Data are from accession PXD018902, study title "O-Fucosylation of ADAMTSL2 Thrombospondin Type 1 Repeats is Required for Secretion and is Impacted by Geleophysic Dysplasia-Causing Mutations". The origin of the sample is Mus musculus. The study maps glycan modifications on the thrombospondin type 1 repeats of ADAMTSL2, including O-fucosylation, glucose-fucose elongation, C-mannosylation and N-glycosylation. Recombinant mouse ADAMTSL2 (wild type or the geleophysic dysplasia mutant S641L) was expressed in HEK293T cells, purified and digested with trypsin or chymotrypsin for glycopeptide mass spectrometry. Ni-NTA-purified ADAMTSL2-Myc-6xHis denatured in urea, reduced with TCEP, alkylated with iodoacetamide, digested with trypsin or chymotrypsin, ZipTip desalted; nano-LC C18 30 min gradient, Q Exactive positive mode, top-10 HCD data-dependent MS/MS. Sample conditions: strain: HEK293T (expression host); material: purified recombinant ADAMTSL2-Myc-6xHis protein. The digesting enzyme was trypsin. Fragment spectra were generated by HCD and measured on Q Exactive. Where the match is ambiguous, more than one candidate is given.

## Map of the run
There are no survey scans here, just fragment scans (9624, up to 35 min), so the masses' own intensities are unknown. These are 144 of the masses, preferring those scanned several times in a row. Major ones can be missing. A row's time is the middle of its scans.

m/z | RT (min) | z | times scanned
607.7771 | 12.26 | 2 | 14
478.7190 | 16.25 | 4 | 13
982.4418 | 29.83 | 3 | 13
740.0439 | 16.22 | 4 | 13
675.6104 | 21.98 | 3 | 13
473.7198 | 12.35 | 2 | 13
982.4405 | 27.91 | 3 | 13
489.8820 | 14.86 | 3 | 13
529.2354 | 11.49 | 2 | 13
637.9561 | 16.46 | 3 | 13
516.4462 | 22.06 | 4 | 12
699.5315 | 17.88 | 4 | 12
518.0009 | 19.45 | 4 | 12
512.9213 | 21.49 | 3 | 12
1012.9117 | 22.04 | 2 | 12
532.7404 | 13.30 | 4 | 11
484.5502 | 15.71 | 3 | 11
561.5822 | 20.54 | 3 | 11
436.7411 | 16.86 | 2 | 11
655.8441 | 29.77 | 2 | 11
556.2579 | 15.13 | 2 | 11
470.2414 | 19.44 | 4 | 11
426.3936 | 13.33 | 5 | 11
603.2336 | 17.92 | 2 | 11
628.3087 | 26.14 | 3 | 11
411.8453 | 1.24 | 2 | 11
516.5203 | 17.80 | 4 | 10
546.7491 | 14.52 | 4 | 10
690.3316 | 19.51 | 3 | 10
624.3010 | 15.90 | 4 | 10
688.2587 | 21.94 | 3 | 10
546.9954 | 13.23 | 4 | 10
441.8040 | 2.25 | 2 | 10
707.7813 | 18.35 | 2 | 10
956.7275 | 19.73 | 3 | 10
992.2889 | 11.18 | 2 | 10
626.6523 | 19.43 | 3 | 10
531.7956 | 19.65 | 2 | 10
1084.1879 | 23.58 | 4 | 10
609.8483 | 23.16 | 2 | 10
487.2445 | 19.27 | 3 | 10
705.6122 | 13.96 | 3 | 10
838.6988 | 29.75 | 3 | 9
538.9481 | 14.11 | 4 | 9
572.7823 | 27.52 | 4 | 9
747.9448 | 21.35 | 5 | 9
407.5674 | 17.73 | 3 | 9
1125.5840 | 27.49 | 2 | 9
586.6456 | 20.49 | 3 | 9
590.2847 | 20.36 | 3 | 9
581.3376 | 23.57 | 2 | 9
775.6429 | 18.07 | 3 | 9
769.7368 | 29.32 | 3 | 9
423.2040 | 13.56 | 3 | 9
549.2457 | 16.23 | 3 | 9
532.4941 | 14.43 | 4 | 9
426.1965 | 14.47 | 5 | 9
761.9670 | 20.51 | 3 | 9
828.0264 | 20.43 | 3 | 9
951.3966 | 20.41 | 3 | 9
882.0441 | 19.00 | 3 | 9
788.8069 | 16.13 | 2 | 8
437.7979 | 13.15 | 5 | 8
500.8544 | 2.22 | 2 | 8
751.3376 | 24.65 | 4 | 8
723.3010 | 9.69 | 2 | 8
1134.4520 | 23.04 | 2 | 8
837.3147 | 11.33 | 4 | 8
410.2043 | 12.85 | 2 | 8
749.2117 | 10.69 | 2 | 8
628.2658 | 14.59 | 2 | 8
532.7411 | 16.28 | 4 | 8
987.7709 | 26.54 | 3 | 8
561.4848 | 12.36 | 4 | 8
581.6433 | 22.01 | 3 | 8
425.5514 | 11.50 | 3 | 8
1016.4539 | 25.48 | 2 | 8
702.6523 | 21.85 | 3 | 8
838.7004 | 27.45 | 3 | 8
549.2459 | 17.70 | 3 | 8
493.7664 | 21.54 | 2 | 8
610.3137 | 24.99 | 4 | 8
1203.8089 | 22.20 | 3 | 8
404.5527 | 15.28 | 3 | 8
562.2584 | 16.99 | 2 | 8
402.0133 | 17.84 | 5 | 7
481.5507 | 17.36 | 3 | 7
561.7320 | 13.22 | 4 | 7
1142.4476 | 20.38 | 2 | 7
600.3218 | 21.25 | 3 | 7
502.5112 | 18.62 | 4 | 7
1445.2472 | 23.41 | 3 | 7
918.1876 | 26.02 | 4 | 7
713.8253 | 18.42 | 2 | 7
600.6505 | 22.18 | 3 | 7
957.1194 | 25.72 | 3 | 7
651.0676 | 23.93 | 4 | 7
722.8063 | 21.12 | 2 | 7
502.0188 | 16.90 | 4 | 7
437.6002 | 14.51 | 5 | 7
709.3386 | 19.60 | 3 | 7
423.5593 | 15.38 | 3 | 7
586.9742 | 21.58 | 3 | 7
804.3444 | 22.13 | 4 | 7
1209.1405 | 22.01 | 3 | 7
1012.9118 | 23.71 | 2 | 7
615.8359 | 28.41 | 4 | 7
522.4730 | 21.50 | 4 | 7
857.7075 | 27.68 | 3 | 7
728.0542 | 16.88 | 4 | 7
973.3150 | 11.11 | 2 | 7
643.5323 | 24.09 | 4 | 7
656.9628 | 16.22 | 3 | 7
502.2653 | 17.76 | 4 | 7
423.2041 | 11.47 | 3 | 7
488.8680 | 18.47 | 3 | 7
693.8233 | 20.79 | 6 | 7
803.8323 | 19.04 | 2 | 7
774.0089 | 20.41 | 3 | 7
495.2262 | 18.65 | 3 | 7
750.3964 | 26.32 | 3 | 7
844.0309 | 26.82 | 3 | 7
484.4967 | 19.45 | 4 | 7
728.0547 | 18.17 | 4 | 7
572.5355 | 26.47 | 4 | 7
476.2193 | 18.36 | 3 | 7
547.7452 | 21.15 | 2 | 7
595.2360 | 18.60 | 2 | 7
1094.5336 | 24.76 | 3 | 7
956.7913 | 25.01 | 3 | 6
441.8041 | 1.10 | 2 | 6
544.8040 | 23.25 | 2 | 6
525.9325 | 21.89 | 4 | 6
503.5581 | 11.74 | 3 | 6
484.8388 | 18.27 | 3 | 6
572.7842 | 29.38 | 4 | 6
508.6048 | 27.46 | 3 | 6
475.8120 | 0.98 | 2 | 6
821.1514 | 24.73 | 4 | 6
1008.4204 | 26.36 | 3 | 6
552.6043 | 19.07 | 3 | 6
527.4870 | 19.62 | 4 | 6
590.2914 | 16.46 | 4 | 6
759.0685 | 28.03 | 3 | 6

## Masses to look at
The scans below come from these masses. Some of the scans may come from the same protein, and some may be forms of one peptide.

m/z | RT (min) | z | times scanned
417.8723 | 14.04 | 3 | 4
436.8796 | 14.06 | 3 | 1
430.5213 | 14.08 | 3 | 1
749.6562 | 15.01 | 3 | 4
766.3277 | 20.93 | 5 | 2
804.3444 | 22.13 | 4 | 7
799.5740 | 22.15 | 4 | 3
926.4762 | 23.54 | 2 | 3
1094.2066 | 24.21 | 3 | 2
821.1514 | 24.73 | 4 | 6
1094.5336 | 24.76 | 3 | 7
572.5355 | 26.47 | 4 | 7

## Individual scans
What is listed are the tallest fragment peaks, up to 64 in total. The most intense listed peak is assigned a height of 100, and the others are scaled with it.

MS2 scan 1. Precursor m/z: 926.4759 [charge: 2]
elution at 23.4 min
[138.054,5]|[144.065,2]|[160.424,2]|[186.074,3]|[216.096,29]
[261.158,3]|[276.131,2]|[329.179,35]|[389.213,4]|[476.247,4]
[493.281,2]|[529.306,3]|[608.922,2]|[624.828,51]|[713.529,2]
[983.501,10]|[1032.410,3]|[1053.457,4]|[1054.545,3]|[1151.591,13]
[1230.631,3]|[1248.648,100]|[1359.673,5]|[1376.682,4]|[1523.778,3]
Hits:
1) SQLFQPPAPEVELGPSR | 99%
From: ADAMTS-like protein 2 (Adamtsl2, Q7TSK7)
Fragment matches: 216.10 -> b2 | 261.16 -> internal-LF | 276.13 -> internal-FQ | 329.18 -> b3 | 389.21 -> internal-QLF | 476.25 -> b4 | 529.31 -> y5 | 624.83 -> y12^2 | 983.50 -> y9 | 1054.55 -> y10 | 1151.59 -> y11 | 1230.63 -> y12-H2O | 1248.65 -> y12 | 1359.67 -> y13-NH3 | 1523.78 -> y14

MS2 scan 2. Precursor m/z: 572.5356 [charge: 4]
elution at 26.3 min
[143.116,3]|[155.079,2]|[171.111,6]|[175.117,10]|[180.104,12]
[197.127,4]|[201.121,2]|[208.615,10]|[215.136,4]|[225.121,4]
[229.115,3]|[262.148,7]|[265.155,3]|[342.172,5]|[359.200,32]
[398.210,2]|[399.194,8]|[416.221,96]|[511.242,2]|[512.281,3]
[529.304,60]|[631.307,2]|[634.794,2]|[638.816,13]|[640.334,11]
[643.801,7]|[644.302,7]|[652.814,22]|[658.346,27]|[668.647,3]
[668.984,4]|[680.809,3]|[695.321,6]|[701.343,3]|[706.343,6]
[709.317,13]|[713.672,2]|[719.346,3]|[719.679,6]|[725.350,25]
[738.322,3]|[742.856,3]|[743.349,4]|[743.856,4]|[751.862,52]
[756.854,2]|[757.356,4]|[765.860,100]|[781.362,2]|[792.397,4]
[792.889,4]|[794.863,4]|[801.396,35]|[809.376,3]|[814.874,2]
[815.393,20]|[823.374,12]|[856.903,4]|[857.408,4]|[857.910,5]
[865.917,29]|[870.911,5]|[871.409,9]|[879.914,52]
Hits:
1) LGLNSQLFQPPAPEVELGPSR + a calcium ion in place of two protons (+37.947 Da) (site open) | 90%
From: ADAMTS-like protein 2 (Adamtsl2, Q7TSK7)
Fragment matches: 143.12 -> a2 | 171.11 -> b2 | 175.12 -> y1 | 180.10 -> y3^2 | 208.62 -> y4^2 | 262.15 -> y2 | 265.16 -> y5^2 | 342.17 -> y3-NH3 | 359.20 -> y3 | 398.21 -> y4-H2O | 399.19 -> y4-NH3 | 416.22 -> y4 | 512.28 -> y5-NH3 | 529.30 -> y5 | 634.79 -> y12-H2O^2 | 640.33 -> y6-H2O | 643.80 -> y12^2 | 644.30 -> y12^2 iso1 | 658.35 -> y6 | 781.36 -> y14^2

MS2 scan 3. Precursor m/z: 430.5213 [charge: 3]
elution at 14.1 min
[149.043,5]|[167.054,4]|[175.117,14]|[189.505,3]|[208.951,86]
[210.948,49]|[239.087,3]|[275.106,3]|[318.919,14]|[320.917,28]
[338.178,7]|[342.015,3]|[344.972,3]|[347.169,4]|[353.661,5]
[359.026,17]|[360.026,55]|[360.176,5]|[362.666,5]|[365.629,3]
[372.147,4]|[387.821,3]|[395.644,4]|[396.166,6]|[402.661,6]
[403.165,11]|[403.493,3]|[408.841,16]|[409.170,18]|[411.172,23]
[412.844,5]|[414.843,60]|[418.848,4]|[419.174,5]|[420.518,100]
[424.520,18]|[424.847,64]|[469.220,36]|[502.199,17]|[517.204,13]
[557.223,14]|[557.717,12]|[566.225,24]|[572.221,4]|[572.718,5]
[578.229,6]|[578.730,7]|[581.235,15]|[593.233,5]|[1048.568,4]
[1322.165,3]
Hits:
1) KQGVSPADMYR with a calcium ion in place of two protons (+37.947 Da); the site is not settled | 90%
From: ADAMTS-like protein 2 (Adamtsl2, Q7TSK7)
Fragment matches: 175.12 -> y1 | 338.18 -> y2 | 387.82 -> y10^3 | 395.64 -> y6^2 | 402.66 -> b8-NH3^2 | 411.17 -> b8^2 | 424.52 -> precursor-H2O^3 | 424.85 -> precursor-NH3^3 | 469.22 -> y3 | 517.20 -> y9^2 | 572.22 -> y10-H2O^2 | 572.72 -> y10-NH3^2 | 581.24 -> y10^2

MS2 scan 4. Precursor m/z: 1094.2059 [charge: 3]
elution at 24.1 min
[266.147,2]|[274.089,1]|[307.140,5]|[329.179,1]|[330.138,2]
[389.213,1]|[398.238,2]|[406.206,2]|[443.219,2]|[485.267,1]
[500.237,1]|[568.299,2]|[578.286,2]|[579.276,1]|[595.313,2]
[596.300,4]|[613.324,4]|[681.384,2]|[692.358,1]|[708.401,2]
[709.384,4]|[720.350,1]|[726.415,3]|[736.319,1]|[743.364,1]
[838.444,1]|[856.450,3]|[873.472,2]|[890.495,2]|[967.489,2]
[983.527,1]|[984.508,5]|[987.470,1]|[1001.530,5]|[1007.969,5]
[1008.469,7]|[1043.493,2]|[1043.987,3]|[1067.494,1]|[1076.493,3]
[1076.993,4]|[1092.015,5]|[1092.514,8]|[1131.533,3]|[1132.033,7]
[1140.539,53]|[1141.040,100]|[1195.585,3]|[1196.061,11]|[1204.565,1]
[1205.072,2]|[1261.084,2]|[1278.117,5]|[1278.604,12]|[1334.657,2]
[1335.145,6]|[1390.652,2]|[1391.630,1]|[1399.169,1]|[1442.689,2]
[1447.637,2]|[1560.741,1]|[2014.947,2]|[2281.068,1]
Hits:
1) LGLNSQLFQPPAPEVELGPSRGQESNEVC(+57.02)K | 99%
From: ADAMTS-like protein 2 (Adamtsl2, Q7TSK7)
Fragment matches: 266.15 -> internal-PPA | 307.14 -> y2 | 329.18 -> internal-SQL | 330.14 -> internal-NSQ | 389.21 -> internal-QLF | 398.24 -> b4 | 406.21 -> y3 | 443.22 -> internal-LNSQ | 485.27 -> b5 | 595.31 -> b6-H2O | 596.30 -> b6-NH3 | 613.32 -> b6 | 708.40 -> b7-H2O | 709.38 -> b7-NH3 | 726.42 -> b7 | 736.32 -> y6 | 856.45 -> b8-NH3 | 873.47 -> b8 | 983.53 -> b9-H2O | 984.51 -> b9-NH3 | 1001.53 -> b9 | 1007.97 -> y18^2 | 1008.47 -> y18^2 iso1 | 1043.49 -> y19^2 | 1043.99 -> y19^2 iso1 | 1092.02 -> y20^2 | 1092.51 -> y20^2 iso1 | 1131.53 -> y21-H2O^2 | 1132.03 -> y21-NH3^2 | 1140.54 -> y21^2 | 1141.04 -> y21^2 iso1 | 1195.59 -> y22-H2O^2 | 1196.06 -> y22-NH3^2 | 1204.57 -> y22^2 | 1205.07 -> y22^2 iso1 | 1278.12 -> y23^2 | 1334.66 -> y24^2 | 1390.65 -> y12 | 1447.64 -> y13 | 1560.74 -> y14 | 2014.95 -> y18

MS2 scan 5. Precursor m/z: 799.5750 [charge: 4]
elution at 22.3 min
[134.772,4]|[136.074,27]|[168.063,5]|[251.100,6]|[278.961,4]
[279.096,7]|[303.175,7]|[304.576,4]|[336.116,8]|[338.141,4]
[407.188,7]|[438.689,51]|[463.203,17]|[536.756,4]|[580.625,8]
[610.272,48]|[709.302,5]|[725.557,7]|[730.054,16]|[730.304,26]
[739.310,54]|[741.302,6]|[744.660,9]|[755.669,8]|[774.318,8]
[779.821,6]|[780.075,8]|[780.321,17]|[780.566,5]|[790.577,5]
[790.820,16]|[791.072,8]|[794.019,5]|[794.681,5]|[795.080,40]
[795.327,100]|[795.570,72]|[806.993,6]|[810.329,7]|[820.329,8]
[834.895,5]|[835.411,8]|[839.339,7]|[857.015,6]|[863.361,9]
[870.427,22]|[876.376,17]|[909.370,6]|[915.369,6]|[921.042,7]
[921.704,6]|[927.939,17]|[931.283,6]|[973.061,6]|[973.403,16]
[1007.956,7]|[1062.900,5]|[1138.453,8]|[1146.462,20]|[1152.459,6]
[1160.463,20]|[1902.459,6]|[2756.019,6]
Hits:
1) YDGVEVDDSYC(+57.02)DALTRPEPVHEFC(+57.02)AGR, carrying a calcium ion in place of two protons (+37.947 Da) at an undetermined site | 90%
From: ADAMTS-like protein 2 (Adamtsl2, Q7TSK7)
Fragment matches: 136.07 -> immonium Y | 251.10 -> a2 | 279.10 -> b2 | 303.18 -> y3 | 336.12 -> b3 | 438.69 -> y7^2 | 463.20 -> y4 | 536.76 -> y9^2 | 580.63 -> y15^3 | 610.27 -> y5 | 730.05 -> y25^4 | 730.30 -> y25^4 iso1 | 739.31 -> y6 | 755.67 -> y19^3 | 794.02 -> y20^3 | 795.08 -> precursor-H2O^4 | 795.33 -> precursor-NH3^4 | 795.57 -> precursor-NH3^4 iso1 | 834.90 -> y14^2 | 870.43 -> y15^2 | 876.38 -> y7 | 921.04 -> y23^3 | 927.94 -> y16^2 | 931.28 -> b8 | 973.06 -> y25^3 | 973.40 -> y25^3 iso1 | 1007.96 -> y17^2 | 1160.46 -> b20^2

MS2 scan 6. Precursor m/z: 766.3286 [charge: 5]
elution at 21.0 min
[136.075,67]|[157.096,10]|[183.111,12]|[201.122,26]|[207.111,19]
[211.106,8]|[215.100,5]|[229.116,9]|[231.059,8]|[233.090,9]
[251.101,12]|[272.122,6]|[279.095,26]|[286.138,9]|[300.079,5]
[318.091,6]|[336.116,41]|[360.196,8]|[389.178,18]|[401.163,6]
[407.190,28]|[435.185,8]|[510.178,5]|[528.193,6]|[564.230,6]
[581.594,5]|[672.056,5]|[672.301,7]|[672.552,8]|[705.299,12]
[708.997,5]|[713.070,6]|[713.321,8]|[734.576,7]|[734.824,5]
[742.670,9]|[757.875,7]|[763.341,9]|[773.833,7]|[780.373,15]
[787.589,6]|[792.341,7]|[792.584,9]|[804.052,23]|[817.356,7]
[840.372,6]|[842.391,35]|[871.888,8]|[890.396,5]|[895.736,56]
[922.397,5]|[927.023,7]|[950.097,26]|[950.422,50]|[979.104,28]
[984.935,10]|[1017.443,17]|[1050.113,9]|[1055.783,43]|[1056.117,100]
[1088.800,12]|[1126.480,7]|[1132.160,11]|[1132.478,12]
Hits:
1) YDGVEVDDSYC(+57.02)DALTRPEPVHEFC(+57.02)AGREC(+57.02)QPR | 99%
From: ADAMTS-like protein 2 (Adamtsl2, Q7TSK7)
Fragment matches: 136.08 -> immonium Y | 157.10 -> internal-GV | 201.12 -> internal-VE-CO | 211.11 -> internal-VE-H2O | 215.10 -> internal-VD | 229.12 -> internal-VE | 231.06 -> internal-DD | 251.10 -> a2 | 272.12 -> y4-NH3^2 | 279.10 -> b2 | 286.14 -> internal-GVE | 300.08 -> internal-DDS-H2O | 318.09 -> internal-DDS | 336.12 -> b3 | 401.16 -> internal-DGVE | 407.19 -> a4 | 435.19 -> b4 | 564.23 -> b5 | 581.59 -> y14^3 | 705.30 -> y11^2 | 709.00 -> y17^3 | 742.67 -> y18^3 | 773.83 -> y12^2 | 780.37 -> y19^3 | 804.05 -> y20^3 | 842.39 -> y21^3 | 871.89 -> y14^2 | 895.74 -> y22^3 | 950.10 -> y23^3 | 979.10 -> y24^3 | 984.94 -> y16^2 | 1017.44 -> y25^3 | 1055.78 -> y26^3 | 1056.12 -> y26^3 iso1 | 1088.80 -> y27^3 | 1132.48 -> b20-H2O^2

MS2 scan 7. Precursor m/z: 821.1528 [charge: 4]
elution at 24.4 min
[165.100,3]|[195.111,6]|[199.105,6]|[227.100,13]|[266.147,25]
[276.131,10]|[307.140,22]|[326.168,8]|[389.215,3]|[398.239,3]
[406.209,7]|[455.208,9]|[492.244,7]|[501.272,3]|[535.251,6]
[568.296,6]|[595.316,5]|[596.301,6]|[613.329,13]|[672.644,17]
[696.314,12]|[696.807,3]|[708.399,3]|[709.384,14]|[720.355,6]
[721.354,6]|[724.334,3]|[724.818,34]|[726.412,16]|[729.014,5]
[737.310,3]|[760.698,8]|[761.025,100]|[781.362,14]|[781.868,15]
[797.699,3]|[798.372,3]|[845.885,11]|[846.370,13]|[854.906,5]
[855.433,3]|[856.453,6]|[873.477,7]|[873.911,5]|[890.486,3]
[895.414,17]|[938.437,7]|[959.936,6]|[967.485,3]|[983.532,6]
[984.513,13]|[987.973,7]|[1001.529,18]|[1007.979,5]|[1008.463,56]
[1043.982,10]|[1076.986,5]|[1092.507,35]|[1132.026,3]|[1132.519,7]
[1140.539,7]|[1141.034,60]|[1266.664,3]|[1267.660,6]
Against scan 4, this peptide measures about 0.99 Da heavier. Recurring here: that scan's b4, b6, b7, b8, b9, y2 and y3. Shifted by that mass, divided by the ion's charge: scan 4's y6 to 737.31, y18^2 to 1008.46, y19^2 to 1043.98, y20^2 to 1092.51, y21^2 to 1141.03.
Hits:
1) LGLNSQLFQPPAPEVELGPSRGQESN(+0.98)EVC(+57.02)K | 95%
From: ADAMTS-like protein 2 (Adamtsl2, Q7TSK7)
Fragment matches: 195.11 -> internal-PP | 199.11 -> internal-PE-CO | 227.10 -> internal-PE | 266.15 -> internal-PPA | 276.13 -> internal-FQ | 307.14 -> y2 | 326.17 -> internal-PEV | 389.22 -> internal-QLF | 398.24 -> b4 | 406.21 -> y3 | 455.21 -> internal-PEVE | 492.24 -> internal-PPAPE | 535.25 -> y4 | 568.30 -> internal-PEVEL | 595.32 -> b6-H2O | 596.30 -> b6-NH3 | 613.33 -> b6 | 672.64 -> y18^3 | 696.31 -> y12^2 | 708.40 -> b7-H2O | 709.38 -> b7-NH3 | 724.82 -> y13^2 | 726.41 -> b7 | 737.31 -> y6 | 761.03 -> y21^3 | 781.36 -> y14^2 | 781.87 -> y14^2 iso1 | 845.89 -> y15^2 | 856.45 -> b8-NH3 | 873.48 -> b8 | 895.41 -> y16^2 | 959.94 -> y17^2 | 983.53 -> b9-H2O | 984.51 -> b9-NH3 | 1001.53 -> b9 | 1008.46 -> y18^2 | 1043.98 -> y19^2 | 1092.51 -> y20^2 | 1132.03 -> y21-H2O^2 | 1132.52 -> y21-NH3^2 | 1141.03 -> y21^2 | 1266.66 -> b12

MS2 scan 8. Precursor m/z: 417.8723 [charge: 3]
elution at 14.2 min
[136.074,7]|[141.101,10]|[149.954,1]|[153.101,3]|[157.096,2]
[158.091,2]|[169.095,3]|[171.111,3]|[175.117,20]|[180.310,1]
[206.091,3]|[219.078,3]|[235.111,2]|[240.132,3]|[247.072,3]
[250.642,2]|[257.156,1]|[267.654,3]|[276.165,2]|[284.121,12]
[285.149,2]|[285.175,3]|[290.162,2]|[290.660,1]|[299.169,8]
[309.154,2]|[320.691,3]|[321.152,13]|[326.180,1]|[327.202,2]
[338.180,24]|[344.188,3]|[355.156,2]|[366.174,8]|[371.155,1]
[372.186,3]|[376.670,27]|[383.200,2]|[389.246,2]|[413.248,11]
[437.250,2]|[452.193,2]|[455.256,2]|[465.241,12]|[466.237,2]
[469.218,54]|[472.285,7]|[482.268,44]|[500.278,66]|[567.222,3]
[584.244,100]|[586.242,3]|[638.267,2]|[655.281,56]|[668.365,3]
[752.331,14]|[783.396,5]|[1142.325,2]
Relative to scan 3, this peptide measures about 37.95 Da lighter. Recurring here: that scan's y1, y2 and y3. Moved by the same mass, divided by the ion's charge: scan 3's y6^2 to 376.67.
Hits:
1) KQGVSPADMYR | 99%
From: ADAMTS-like protein 2 (Adamtsl2, Q7TSK7)
Fragment matches: 136.07 -> immonium Y | 141.10 -> internal-PA-CO | 157.10 -> internal-GV | 158.09 -> y1-NH3 | 169.10 -> internal-PA | 175.12 -> y1 | 219.08 -> internal-DM-CO | 235.11 -> y3^2 | 240.13 -> b2-NH3 | 247.07 -> internal-DM | 250.64 -> b5^2 | 257.16 -> b2 | 284.12 -> internal-PAD | 290.16 -> b6-H2O^2 | 290.66 -> b6-NH3^2 | 299.17 -> b6^2 | 321.15 -> y2-NH3 | 338.18 -> y2 | 371.16 -> internal-SPAD | 372.19 -> internal-QGVS | 376.67 -> y6^2 | 413.25 -> b4 | 452.19 -> y3-NH3 | 469.22 -> y3 | 472.29 -> a5 | 482.27 -> b5-H2O | 500.28 -> b5 | 567.22 -> y4-NH3 | 584.24 -> y4 | 655.28 -> y5 | 668.37 -> b7 | 752.33 -> y6 | 783.40 -> b8

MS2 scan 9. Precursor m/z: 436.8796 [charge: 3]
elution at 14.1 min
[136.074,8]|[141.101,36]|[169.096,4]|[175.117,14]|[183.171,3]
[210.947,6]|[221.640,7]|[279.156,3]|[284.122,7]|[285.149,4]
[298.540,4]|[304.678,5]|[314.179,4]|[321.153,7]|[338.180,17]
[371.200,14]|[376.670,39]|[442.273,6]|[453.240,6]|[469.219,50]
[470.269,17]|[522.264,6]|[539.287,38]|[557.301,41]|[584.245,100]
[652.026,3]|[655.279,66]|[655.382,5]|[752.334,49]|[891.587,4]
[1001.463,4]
Compared with scan 8, the neutral mass is about 57.02 Da heavier. Recurring here: that scan's y1, y2, y3, y4, y5, y6 and y6^2. Moved by the same mass, divided by the ion's charge: scan 8's b2 to 314.18, b4 to 470.27, b5 to 557.30, b5^2 to 279.16.
Hits:
1) (+57.02)-KQGVSPADMYR | 70%
2) K(+57.02)QGVSPADMYR | 5%
3) something unlisted | 25%
These differ only in where the modification sits.
From: ADAMTS-like protein 2 (Adamtsl2, Q7TSK7), if the peptide is right
Fragment matches under the best match: 136.07 -> immonium Y | 141.10 -> internal-PA-CO | 169.10 -> internal-PA | 175.12 -> y1 | 279.16 -> b5^2 | 284.12 -> internal-PAD | 314.18 -> b2 | 321.15 -> y2-NH3 | 338.18 -> y2 | 371.20 -> b3 | 376.67 -> y6^2 | 442.27 -> a4 | 453.24 -> b4-NH3 | 469.22 -> y3 | 470.27 -> b4 | 539.29 -> b5-H2O | 557.30 -> b5 | 584.25 -> y4 | 655.28 -> y5 | 752.33 -> y6

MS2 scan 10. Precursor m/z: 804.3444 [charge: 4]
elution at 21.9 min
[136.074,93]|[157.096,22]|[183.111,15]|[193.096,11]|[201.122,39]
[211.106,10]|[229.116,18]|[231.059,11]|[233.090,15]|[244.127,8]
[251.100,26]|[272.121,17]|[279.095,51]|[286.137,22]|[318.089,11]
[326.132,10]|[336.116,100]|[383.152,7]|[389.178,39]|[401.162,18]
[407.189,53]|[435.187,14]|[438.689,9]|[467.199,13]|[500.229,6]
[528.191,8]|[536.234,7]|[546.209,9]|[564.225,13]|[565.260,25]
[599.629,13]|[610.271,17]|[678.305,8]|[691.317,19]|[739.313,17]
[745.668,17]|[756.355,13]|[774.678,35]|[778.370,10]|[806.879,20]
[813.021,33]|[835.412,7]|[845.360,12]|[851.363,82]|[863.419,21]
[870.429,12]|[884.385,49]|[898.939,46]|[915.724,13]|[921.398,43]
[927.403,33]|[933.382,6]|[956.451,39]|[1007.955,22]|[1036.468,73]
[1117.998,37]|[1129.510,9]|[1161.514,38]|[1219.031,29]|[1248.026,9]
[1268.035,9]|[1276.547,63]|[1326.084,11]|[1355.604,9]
Compared with scan 5, this peptide measures about 19.08 Da heavier. The peaks in common include that scan's b2, b3, y5 and y6. Moved by the same mass, divided by the ion's charge: that scan's y23^3 to 927.40.
Hits:
1) YDGVEVDDSYC(+57.02)DALTRPEPVH(+57.02)EFC(+57.02)AGR | 75%
2) something unlisted | 25%
From: ADAMTS-like protein 2 (Adamtsl2, Q7TSK7), if the peptide is right
Fragment matches: 136.07 -> immonium Y | 157.10 -> internal-GV | 201.12 -> internal-VE-CO | 211.11 -> internal-VE-H2O | 229.12 -> internal-VE | 231.06 -> internal-DD | 251.10 -> a2 | 272.12 -> internal-DGV | 279.10 -> b2 | 286.14 -> internal-GVE | 318.09 -> internal-DDS | 336.12 -> b3 | 401.16 -> internal-DGVE | 407.19 -> a4 | 435.19 -> b4 | 467.20 -> y7^2 | 536.23 -> a5 | 546.21 -> b5-H2O | 564.23 -> b5 | 565.26 -> y9^2 | 599.63 -> y15^3 | 610.27 -> y5 | 678.31 -> y11^2 | 691.32 -> y17^3 | 739.31 -> y6 | 745.67 -> y18^3 | 756.36 -> y12^2 | 774.68 -> y19^3 | 806.88 -> y13^2 | 813.02 -> y20^3 | 851.36 -> y21^3 | 863.42 -> y14^2 | 884.39 -> y22^3 | 898.94 -> y15^2 | 927.40 -> y23^3 | 956.45 -> y16^2 | 1036.47 -> y17^2 | 1118.00 -> y18^2 | 1129.51 -> y9 | 1161.51 -> y19^2 | 1219.03 -> y20^2 | 1268.04 -> y21-NH3^2 | 1276.55 -> y21^2 | 1326.08 -> y22^2 | 1355.60 -> y11

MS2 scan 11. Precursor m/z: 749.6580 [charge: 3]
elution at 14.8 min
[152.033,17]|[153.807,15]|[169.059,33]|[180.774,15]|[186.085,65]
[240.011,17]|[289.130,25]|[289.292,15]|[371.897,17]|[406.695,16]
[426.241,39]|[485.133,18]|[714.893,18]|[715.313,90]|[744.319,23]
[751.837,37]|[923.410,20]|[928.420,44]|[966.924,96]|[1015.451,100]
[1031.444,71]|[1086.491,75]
Hits:
1) GQESN(+0.98)EVC(+57.02)KQASGGVC(+57.02)EGPPR | 85%
2) something unlisted | 15%
From: ADAMTS-like protein 2 (Adamtsl2, Q7TSK7)
Fragment matches: 169.06 -> b2-NH3 | 186.09 -> b2 | 289.13 -> internal-C(+57.02)K | 426.24 -> y4 | 715.31 -> y6 | 751.84 -> y14^2 | 923.41 -> y17^2 | 928.42 -> y9 | 966.92 -> y18^2 | 1015.45 -> y10 | 1031.44 -> y19^2 | 1086.49 -> y11

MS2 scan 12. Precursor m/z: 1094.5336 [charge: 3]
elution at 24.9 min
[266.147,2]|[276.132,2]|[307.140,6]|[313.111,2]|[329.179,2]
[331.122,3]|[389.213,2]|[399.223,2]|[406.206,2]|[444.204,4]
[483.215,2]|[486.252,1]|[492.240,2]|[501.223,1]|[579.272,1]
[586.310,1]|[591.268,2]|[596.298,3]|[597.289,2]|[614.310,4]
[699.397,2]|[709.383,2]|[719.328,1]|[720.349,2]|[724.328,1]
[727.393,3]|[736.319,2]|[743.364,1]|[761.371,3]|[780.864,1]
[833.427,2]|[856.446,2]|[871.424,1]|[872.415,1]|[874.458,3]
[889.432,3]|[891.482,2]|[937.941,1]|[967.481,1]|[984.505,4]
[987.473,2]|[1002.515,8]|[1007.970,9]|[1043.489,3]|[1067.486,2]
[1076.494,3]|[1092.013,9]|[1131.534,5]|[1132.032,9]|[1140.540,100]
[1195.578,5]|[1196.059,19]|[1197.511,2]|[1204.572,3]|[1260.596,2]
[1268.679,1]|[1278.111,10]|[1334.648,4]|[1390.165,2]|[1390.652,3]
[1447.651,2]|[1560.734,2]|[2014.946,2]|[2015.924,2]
Against scan 4, this peptide measures about 0.98 Da heavier. Shared peaks include that scan's y18, y18^2, y19^2, y20^2, y21^2, y22^2, y23^2 and y24^2. Moved by the same mass: scan 4's b4 to 399.22, b5 to 486.25, b6 to 614.31, b7 to 727.39, b8 to 874.46.
Hits:
1) LGLN(+0.98)SQLFQPPAPEVELGPSRGQESNEVC(+57.02)K | 90%
From: ADAMTS-like protein 2 (Adamtsl2, Q7TSK7)
Fragment matches: 266.15 -> internal-PPA | 276.13 -> internal-FQ | 307.14 -> y2 | 313.11 -> internal-N(+0.98)SQ-H2O | 329.18 -> internal-SQL | 331.12 -> internal-N(+0.98)SQ | 389.21 -> internal-QLF | 399.22 -> b4 | 406.21 -> y3 | 444.20 -> internal-LN(+0.98)SQ | 486.25 -> b5 | 492.24 -> internal-PPAPE | 596.30 -> b6-H2O | 597.29 -> b6-NH3 | 614.31 -> b6 | 699.40 -> a7 | 709.38 -> b7-H2O | 724.33 -> y13^2 | 727.39 -> b7 | 736.32 -> y6 | 780.86 -> y14^2 | 856.45 -> b8-H2O | 874.46 -> b8 | 984.51 -> b9-H2O | 1002.52 -> b9 | 1007.97 -> y18^2 | 1043.49 -> y19^2 | 1092.01 -> y20^2 | 1131.53 -> y21-H2O^2 | 1132.03 -> y21-NH3^2 | 1140.54 -> y21^2 | 1195.58 -> y22-H2O^2 | 1196.06 -> y22-NH3^2 | 1204.57 -> y22^2 | 1278.11 -> y23^2 | 1334.65 -> y24^2 | 1390.17 -> y25-NH3^2 | 1447.65 -> y13 | 1560.73 -> y14 | 2014.95 -> y18

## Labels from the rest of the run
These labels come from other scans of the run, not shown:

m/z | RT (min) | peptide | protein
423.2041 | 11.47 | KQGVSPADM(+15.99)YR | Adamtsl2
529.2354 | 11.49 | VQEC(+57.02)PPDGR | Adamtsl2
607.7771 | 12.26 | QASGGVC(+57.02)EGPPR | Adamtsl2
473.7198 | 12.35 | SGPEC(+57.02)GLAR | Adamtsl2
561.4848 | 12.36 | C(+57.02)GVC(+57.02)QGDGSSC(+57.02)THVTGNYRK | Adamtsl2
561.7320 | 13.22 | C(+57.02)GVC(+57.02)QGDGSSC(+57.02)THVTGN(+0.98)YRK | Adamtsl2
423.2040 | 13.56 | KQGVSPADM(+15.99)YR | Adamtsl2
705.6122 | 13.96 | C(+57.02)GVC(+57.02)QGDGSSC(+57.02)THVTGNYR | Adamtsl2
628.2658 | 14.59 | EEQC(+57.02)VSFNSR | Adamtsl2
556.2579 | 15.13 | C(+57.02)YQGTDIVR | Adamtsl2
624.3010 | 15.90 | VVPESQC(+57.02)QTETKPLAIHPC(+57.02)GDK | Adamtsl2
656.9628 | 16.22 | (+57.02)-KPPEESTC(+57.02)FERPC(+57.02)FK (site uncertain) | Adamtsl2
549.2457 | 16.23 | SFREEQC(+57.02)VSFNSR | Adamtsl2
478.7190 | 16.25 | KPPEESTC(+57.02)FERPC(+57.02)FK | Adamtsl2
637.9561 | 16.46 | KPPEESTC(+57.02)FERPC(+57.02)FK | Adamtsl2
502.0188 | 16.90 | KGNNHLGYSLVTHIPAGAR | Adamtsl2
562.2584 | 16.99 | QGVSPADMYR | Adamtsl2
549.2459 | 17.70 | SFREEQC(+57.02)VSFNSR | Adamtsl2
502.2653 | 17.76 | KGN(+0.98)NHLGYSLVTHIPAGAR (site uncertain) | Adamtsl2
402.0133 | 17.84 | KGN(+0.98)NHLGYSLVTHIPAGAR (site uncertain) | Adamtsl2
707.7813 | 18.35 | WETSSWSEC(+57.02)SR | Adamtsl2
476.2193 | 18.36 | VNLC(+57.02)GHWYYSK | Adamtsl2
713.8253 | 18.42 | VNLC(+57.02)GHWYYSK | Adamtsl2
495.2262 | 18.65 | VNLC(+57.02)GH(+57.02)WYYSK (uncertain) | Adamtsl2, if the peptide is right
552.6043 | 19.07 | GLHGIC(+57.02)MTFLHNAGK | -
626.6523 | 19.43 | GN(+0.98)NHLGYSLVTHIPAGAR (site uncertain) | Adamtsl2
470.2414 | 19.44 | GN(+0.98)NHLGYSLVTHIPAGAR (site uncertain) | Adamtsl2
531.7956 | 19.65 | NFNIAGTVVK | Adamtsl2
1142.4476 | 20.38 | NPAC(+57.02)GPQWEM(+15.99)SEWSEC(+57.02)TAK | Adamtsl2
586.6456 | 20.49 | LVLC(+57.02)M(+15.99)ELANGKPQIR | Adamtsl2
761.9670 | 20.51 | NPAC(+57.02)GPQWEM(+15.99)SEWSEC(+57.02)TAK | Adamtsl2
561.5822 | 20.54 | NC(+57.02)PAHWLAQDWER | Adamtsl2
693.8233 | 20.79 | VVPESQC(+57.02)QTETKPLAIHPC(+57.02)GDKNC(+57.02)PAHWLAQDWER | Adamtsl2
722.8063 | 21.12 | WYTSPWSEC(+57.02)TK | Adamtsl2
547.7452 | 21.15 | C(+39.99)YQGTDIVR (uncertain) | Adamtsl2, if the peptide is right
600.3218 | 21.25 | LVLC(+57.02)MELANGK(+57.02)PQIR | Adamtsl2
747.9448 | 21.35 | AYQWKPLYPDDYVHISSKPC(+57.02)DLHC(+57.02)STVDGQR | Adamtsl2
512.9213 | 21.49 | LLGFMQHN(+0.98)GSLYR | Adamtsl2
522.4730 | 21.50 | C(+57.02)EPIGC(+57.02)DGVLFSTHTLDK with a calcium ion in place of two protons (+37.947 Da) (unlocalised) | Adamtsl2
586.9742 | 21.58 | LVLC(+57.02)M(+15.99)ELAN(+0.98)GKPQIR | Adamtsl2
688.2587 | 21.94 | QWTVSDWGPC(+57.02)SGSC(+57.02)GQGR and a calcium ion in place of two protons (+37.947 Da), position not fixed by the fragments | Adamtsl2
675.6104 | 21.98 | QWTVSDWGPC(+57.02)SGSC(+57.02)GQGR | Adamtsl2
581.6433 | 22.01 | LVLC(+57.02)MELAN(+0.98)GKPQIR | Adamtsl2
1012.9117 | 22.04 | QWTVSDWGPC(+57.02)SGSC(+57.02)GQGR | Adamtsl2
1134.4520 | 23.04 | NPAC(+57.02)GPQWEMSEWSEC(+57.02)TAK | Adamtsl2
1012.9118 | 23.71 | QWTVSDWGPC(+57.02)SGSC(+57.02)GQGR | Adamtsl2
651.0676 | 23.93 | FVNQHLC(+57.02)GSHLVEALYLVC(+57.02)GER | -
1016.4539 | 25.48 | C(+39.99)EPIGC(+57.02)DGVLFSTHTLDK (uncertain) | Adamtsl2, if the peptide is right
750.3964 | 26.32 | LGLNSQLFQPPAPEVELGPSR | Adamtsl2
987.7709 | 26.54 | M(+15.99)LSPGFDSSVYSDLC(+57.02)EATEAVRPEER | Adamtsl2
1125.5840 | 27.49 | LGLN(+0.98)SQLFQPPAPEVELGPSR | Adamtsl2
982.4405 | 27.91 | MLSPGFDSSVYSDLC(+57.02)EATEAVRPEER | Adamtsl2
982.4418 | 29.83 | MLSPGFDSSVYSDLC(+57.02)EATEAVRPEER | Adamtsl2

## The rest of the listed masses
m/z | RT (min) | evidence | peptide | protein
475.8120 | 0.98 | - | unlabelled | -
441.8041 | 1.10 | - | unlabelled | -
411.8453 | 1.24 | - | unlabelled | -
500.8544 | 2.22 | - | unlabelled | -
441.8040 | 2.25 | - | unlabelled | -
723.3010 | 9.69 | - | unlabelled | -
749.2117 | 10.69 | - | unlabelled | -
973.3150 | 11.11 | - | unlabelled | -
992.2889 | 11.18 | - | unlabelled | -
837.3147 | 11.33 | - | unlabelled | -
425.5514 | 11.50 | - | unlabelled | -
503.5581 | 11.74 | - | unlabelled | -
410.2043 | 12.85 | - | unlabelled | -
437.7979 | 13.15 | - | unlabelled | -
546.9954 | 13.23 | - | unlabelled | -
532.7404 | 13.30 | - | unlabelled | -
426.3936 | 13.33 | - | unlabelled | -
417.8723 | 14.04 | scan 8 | KQGVSPADMYR | Adamtsl2
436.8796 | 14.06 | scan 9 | (+57.02)-KQGVSPADMYR (uncertain) | Adamtsl2, if the peptide is right
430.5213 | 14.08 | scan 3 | KQGVSPADMYR, carrying a calcium ion in place of two protons (+37.947 Da) at an undetermined site | Adamtsl2
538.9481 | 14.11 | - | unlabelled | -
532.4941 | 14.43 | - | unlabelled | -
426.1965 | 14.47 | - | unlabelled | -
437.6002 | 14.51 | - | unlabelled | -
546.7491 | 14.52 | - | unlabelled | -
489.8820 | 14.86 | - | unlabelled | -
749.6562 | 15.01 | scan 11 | GQESN(+0.98)EVC(+57.02)KQASGGVC(+57.02)EGPPR | Adamtsl2
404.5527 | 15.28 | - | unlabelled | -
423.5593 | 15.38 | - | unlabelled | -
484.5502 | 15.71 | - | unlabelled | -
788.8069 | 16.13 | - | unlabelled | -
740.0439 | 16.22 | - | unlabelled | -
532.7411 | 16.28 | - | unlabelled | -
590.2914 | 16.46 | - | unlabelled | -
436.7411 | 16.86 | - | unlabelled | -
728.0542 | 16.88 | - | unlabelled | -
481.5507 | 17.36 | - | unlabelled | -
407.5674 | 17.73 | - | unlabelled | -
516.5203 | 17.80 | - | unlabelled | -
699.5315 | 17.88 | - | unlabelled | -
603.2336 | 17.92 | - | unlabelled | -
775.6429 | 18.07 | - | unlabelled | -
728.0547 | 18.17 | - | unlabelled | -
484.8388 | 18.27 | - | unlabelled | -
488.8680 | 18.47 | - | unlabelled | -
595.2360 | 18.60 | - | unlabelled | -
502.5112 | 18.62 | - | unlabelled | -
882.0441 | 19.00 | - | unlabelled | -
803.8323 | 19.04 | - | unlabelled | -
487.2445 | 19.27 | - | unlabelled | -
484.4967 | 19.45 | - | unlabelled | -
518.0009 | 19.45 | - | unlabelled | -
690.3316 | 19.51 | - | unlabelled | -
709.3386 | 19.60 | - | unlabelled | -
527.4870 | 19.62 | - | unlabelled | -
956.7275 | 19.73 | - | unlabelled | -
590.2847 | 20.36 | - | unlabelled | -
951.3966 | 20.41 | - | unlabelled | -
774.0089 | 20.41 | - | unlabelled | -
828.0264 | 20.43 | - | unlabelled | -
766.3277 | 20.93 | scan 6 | YDGVEVDDSYC(+57.02)DALTRPEPVHEFC(+57.02)AGREC(+57.02)QPR | Adamtsl2
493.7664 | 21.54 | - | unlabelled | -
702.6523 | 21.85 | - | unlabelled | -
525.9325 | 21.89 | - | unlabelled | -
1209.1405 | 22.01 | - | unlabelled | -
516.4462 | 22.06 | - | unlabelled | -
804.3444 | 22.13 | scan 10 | YDGVEVDDSYC(+57.02)DALTRPEPVH(+57.02)EFC(+57.02)AGR (uncertain) | Adamtsl2, if the peptide is right
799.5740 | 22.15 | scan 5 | YDGVEVDDSYC(+57.02)DALTRPEPVHEFC(+57.02)AGR with a calcium ion in place of two protons (+37.947 Da); the site is not settled | Adamtsl2
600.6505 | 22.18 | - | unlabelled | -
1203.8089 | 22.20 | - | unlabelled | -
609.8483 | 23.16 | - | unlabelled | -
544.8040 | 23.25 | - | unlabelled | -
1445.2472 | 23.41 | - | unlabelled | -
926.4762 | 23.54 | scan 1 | SQLFQPPAPEVELGPSR | Adamtsl2
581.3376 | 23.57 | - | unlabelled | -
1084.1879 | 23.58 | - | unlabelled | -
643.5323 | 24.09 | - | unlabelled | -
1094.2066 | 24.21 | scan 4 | LGLNSQLFQPPAPEVELGPSRGQESNEVC(+57.02)K | Adamtsl2
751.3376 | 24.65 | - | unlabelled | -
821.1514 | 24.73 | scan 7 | LGLNSQLFQPPAPEVELGPSRGQESN(+0.98)EVC(+57.02)K | Adamtsl2
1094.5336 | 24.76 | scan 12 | LGLN(+0.98)SQLFQPPAPEVELGPSRGQESNEVC(+57.02)K | Adamtsl2
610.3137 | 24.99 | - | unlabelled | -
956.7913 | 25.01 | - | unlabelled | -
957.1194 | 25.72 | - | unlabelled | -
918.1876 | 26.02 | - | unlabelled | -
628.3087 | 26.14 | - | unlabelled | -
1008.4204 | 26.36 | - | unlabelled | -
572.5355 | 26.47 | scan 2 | LGLNSQLFQPPAPEVELGPSR + a calcium ion in place of two protons (+37.947 Da) (site open) | Adamtsl2
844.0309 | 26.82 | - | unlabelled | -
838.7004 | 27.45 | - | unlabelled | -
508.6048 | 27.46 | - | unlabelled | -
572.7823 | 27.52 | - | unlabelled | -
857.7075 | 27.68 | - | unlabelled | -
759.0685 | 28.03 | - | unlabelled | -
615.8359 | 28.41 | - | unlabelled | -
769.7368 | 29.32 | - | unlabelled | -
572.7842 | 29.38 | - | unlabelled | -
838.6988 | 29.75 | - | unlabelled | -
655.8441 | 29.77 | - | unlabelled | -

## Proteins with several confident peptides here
- Scans 1, 2, 3, 4, 5, 6, 7, 8, 11 and 12: 7 peptides of ADAMTS-like protein 2 (Adamtsl2, Q7TSK7). These scans cover residues 386-427, 563-573 and 600-631 of its 957 residues. Scans 9 and 10 may belong here too.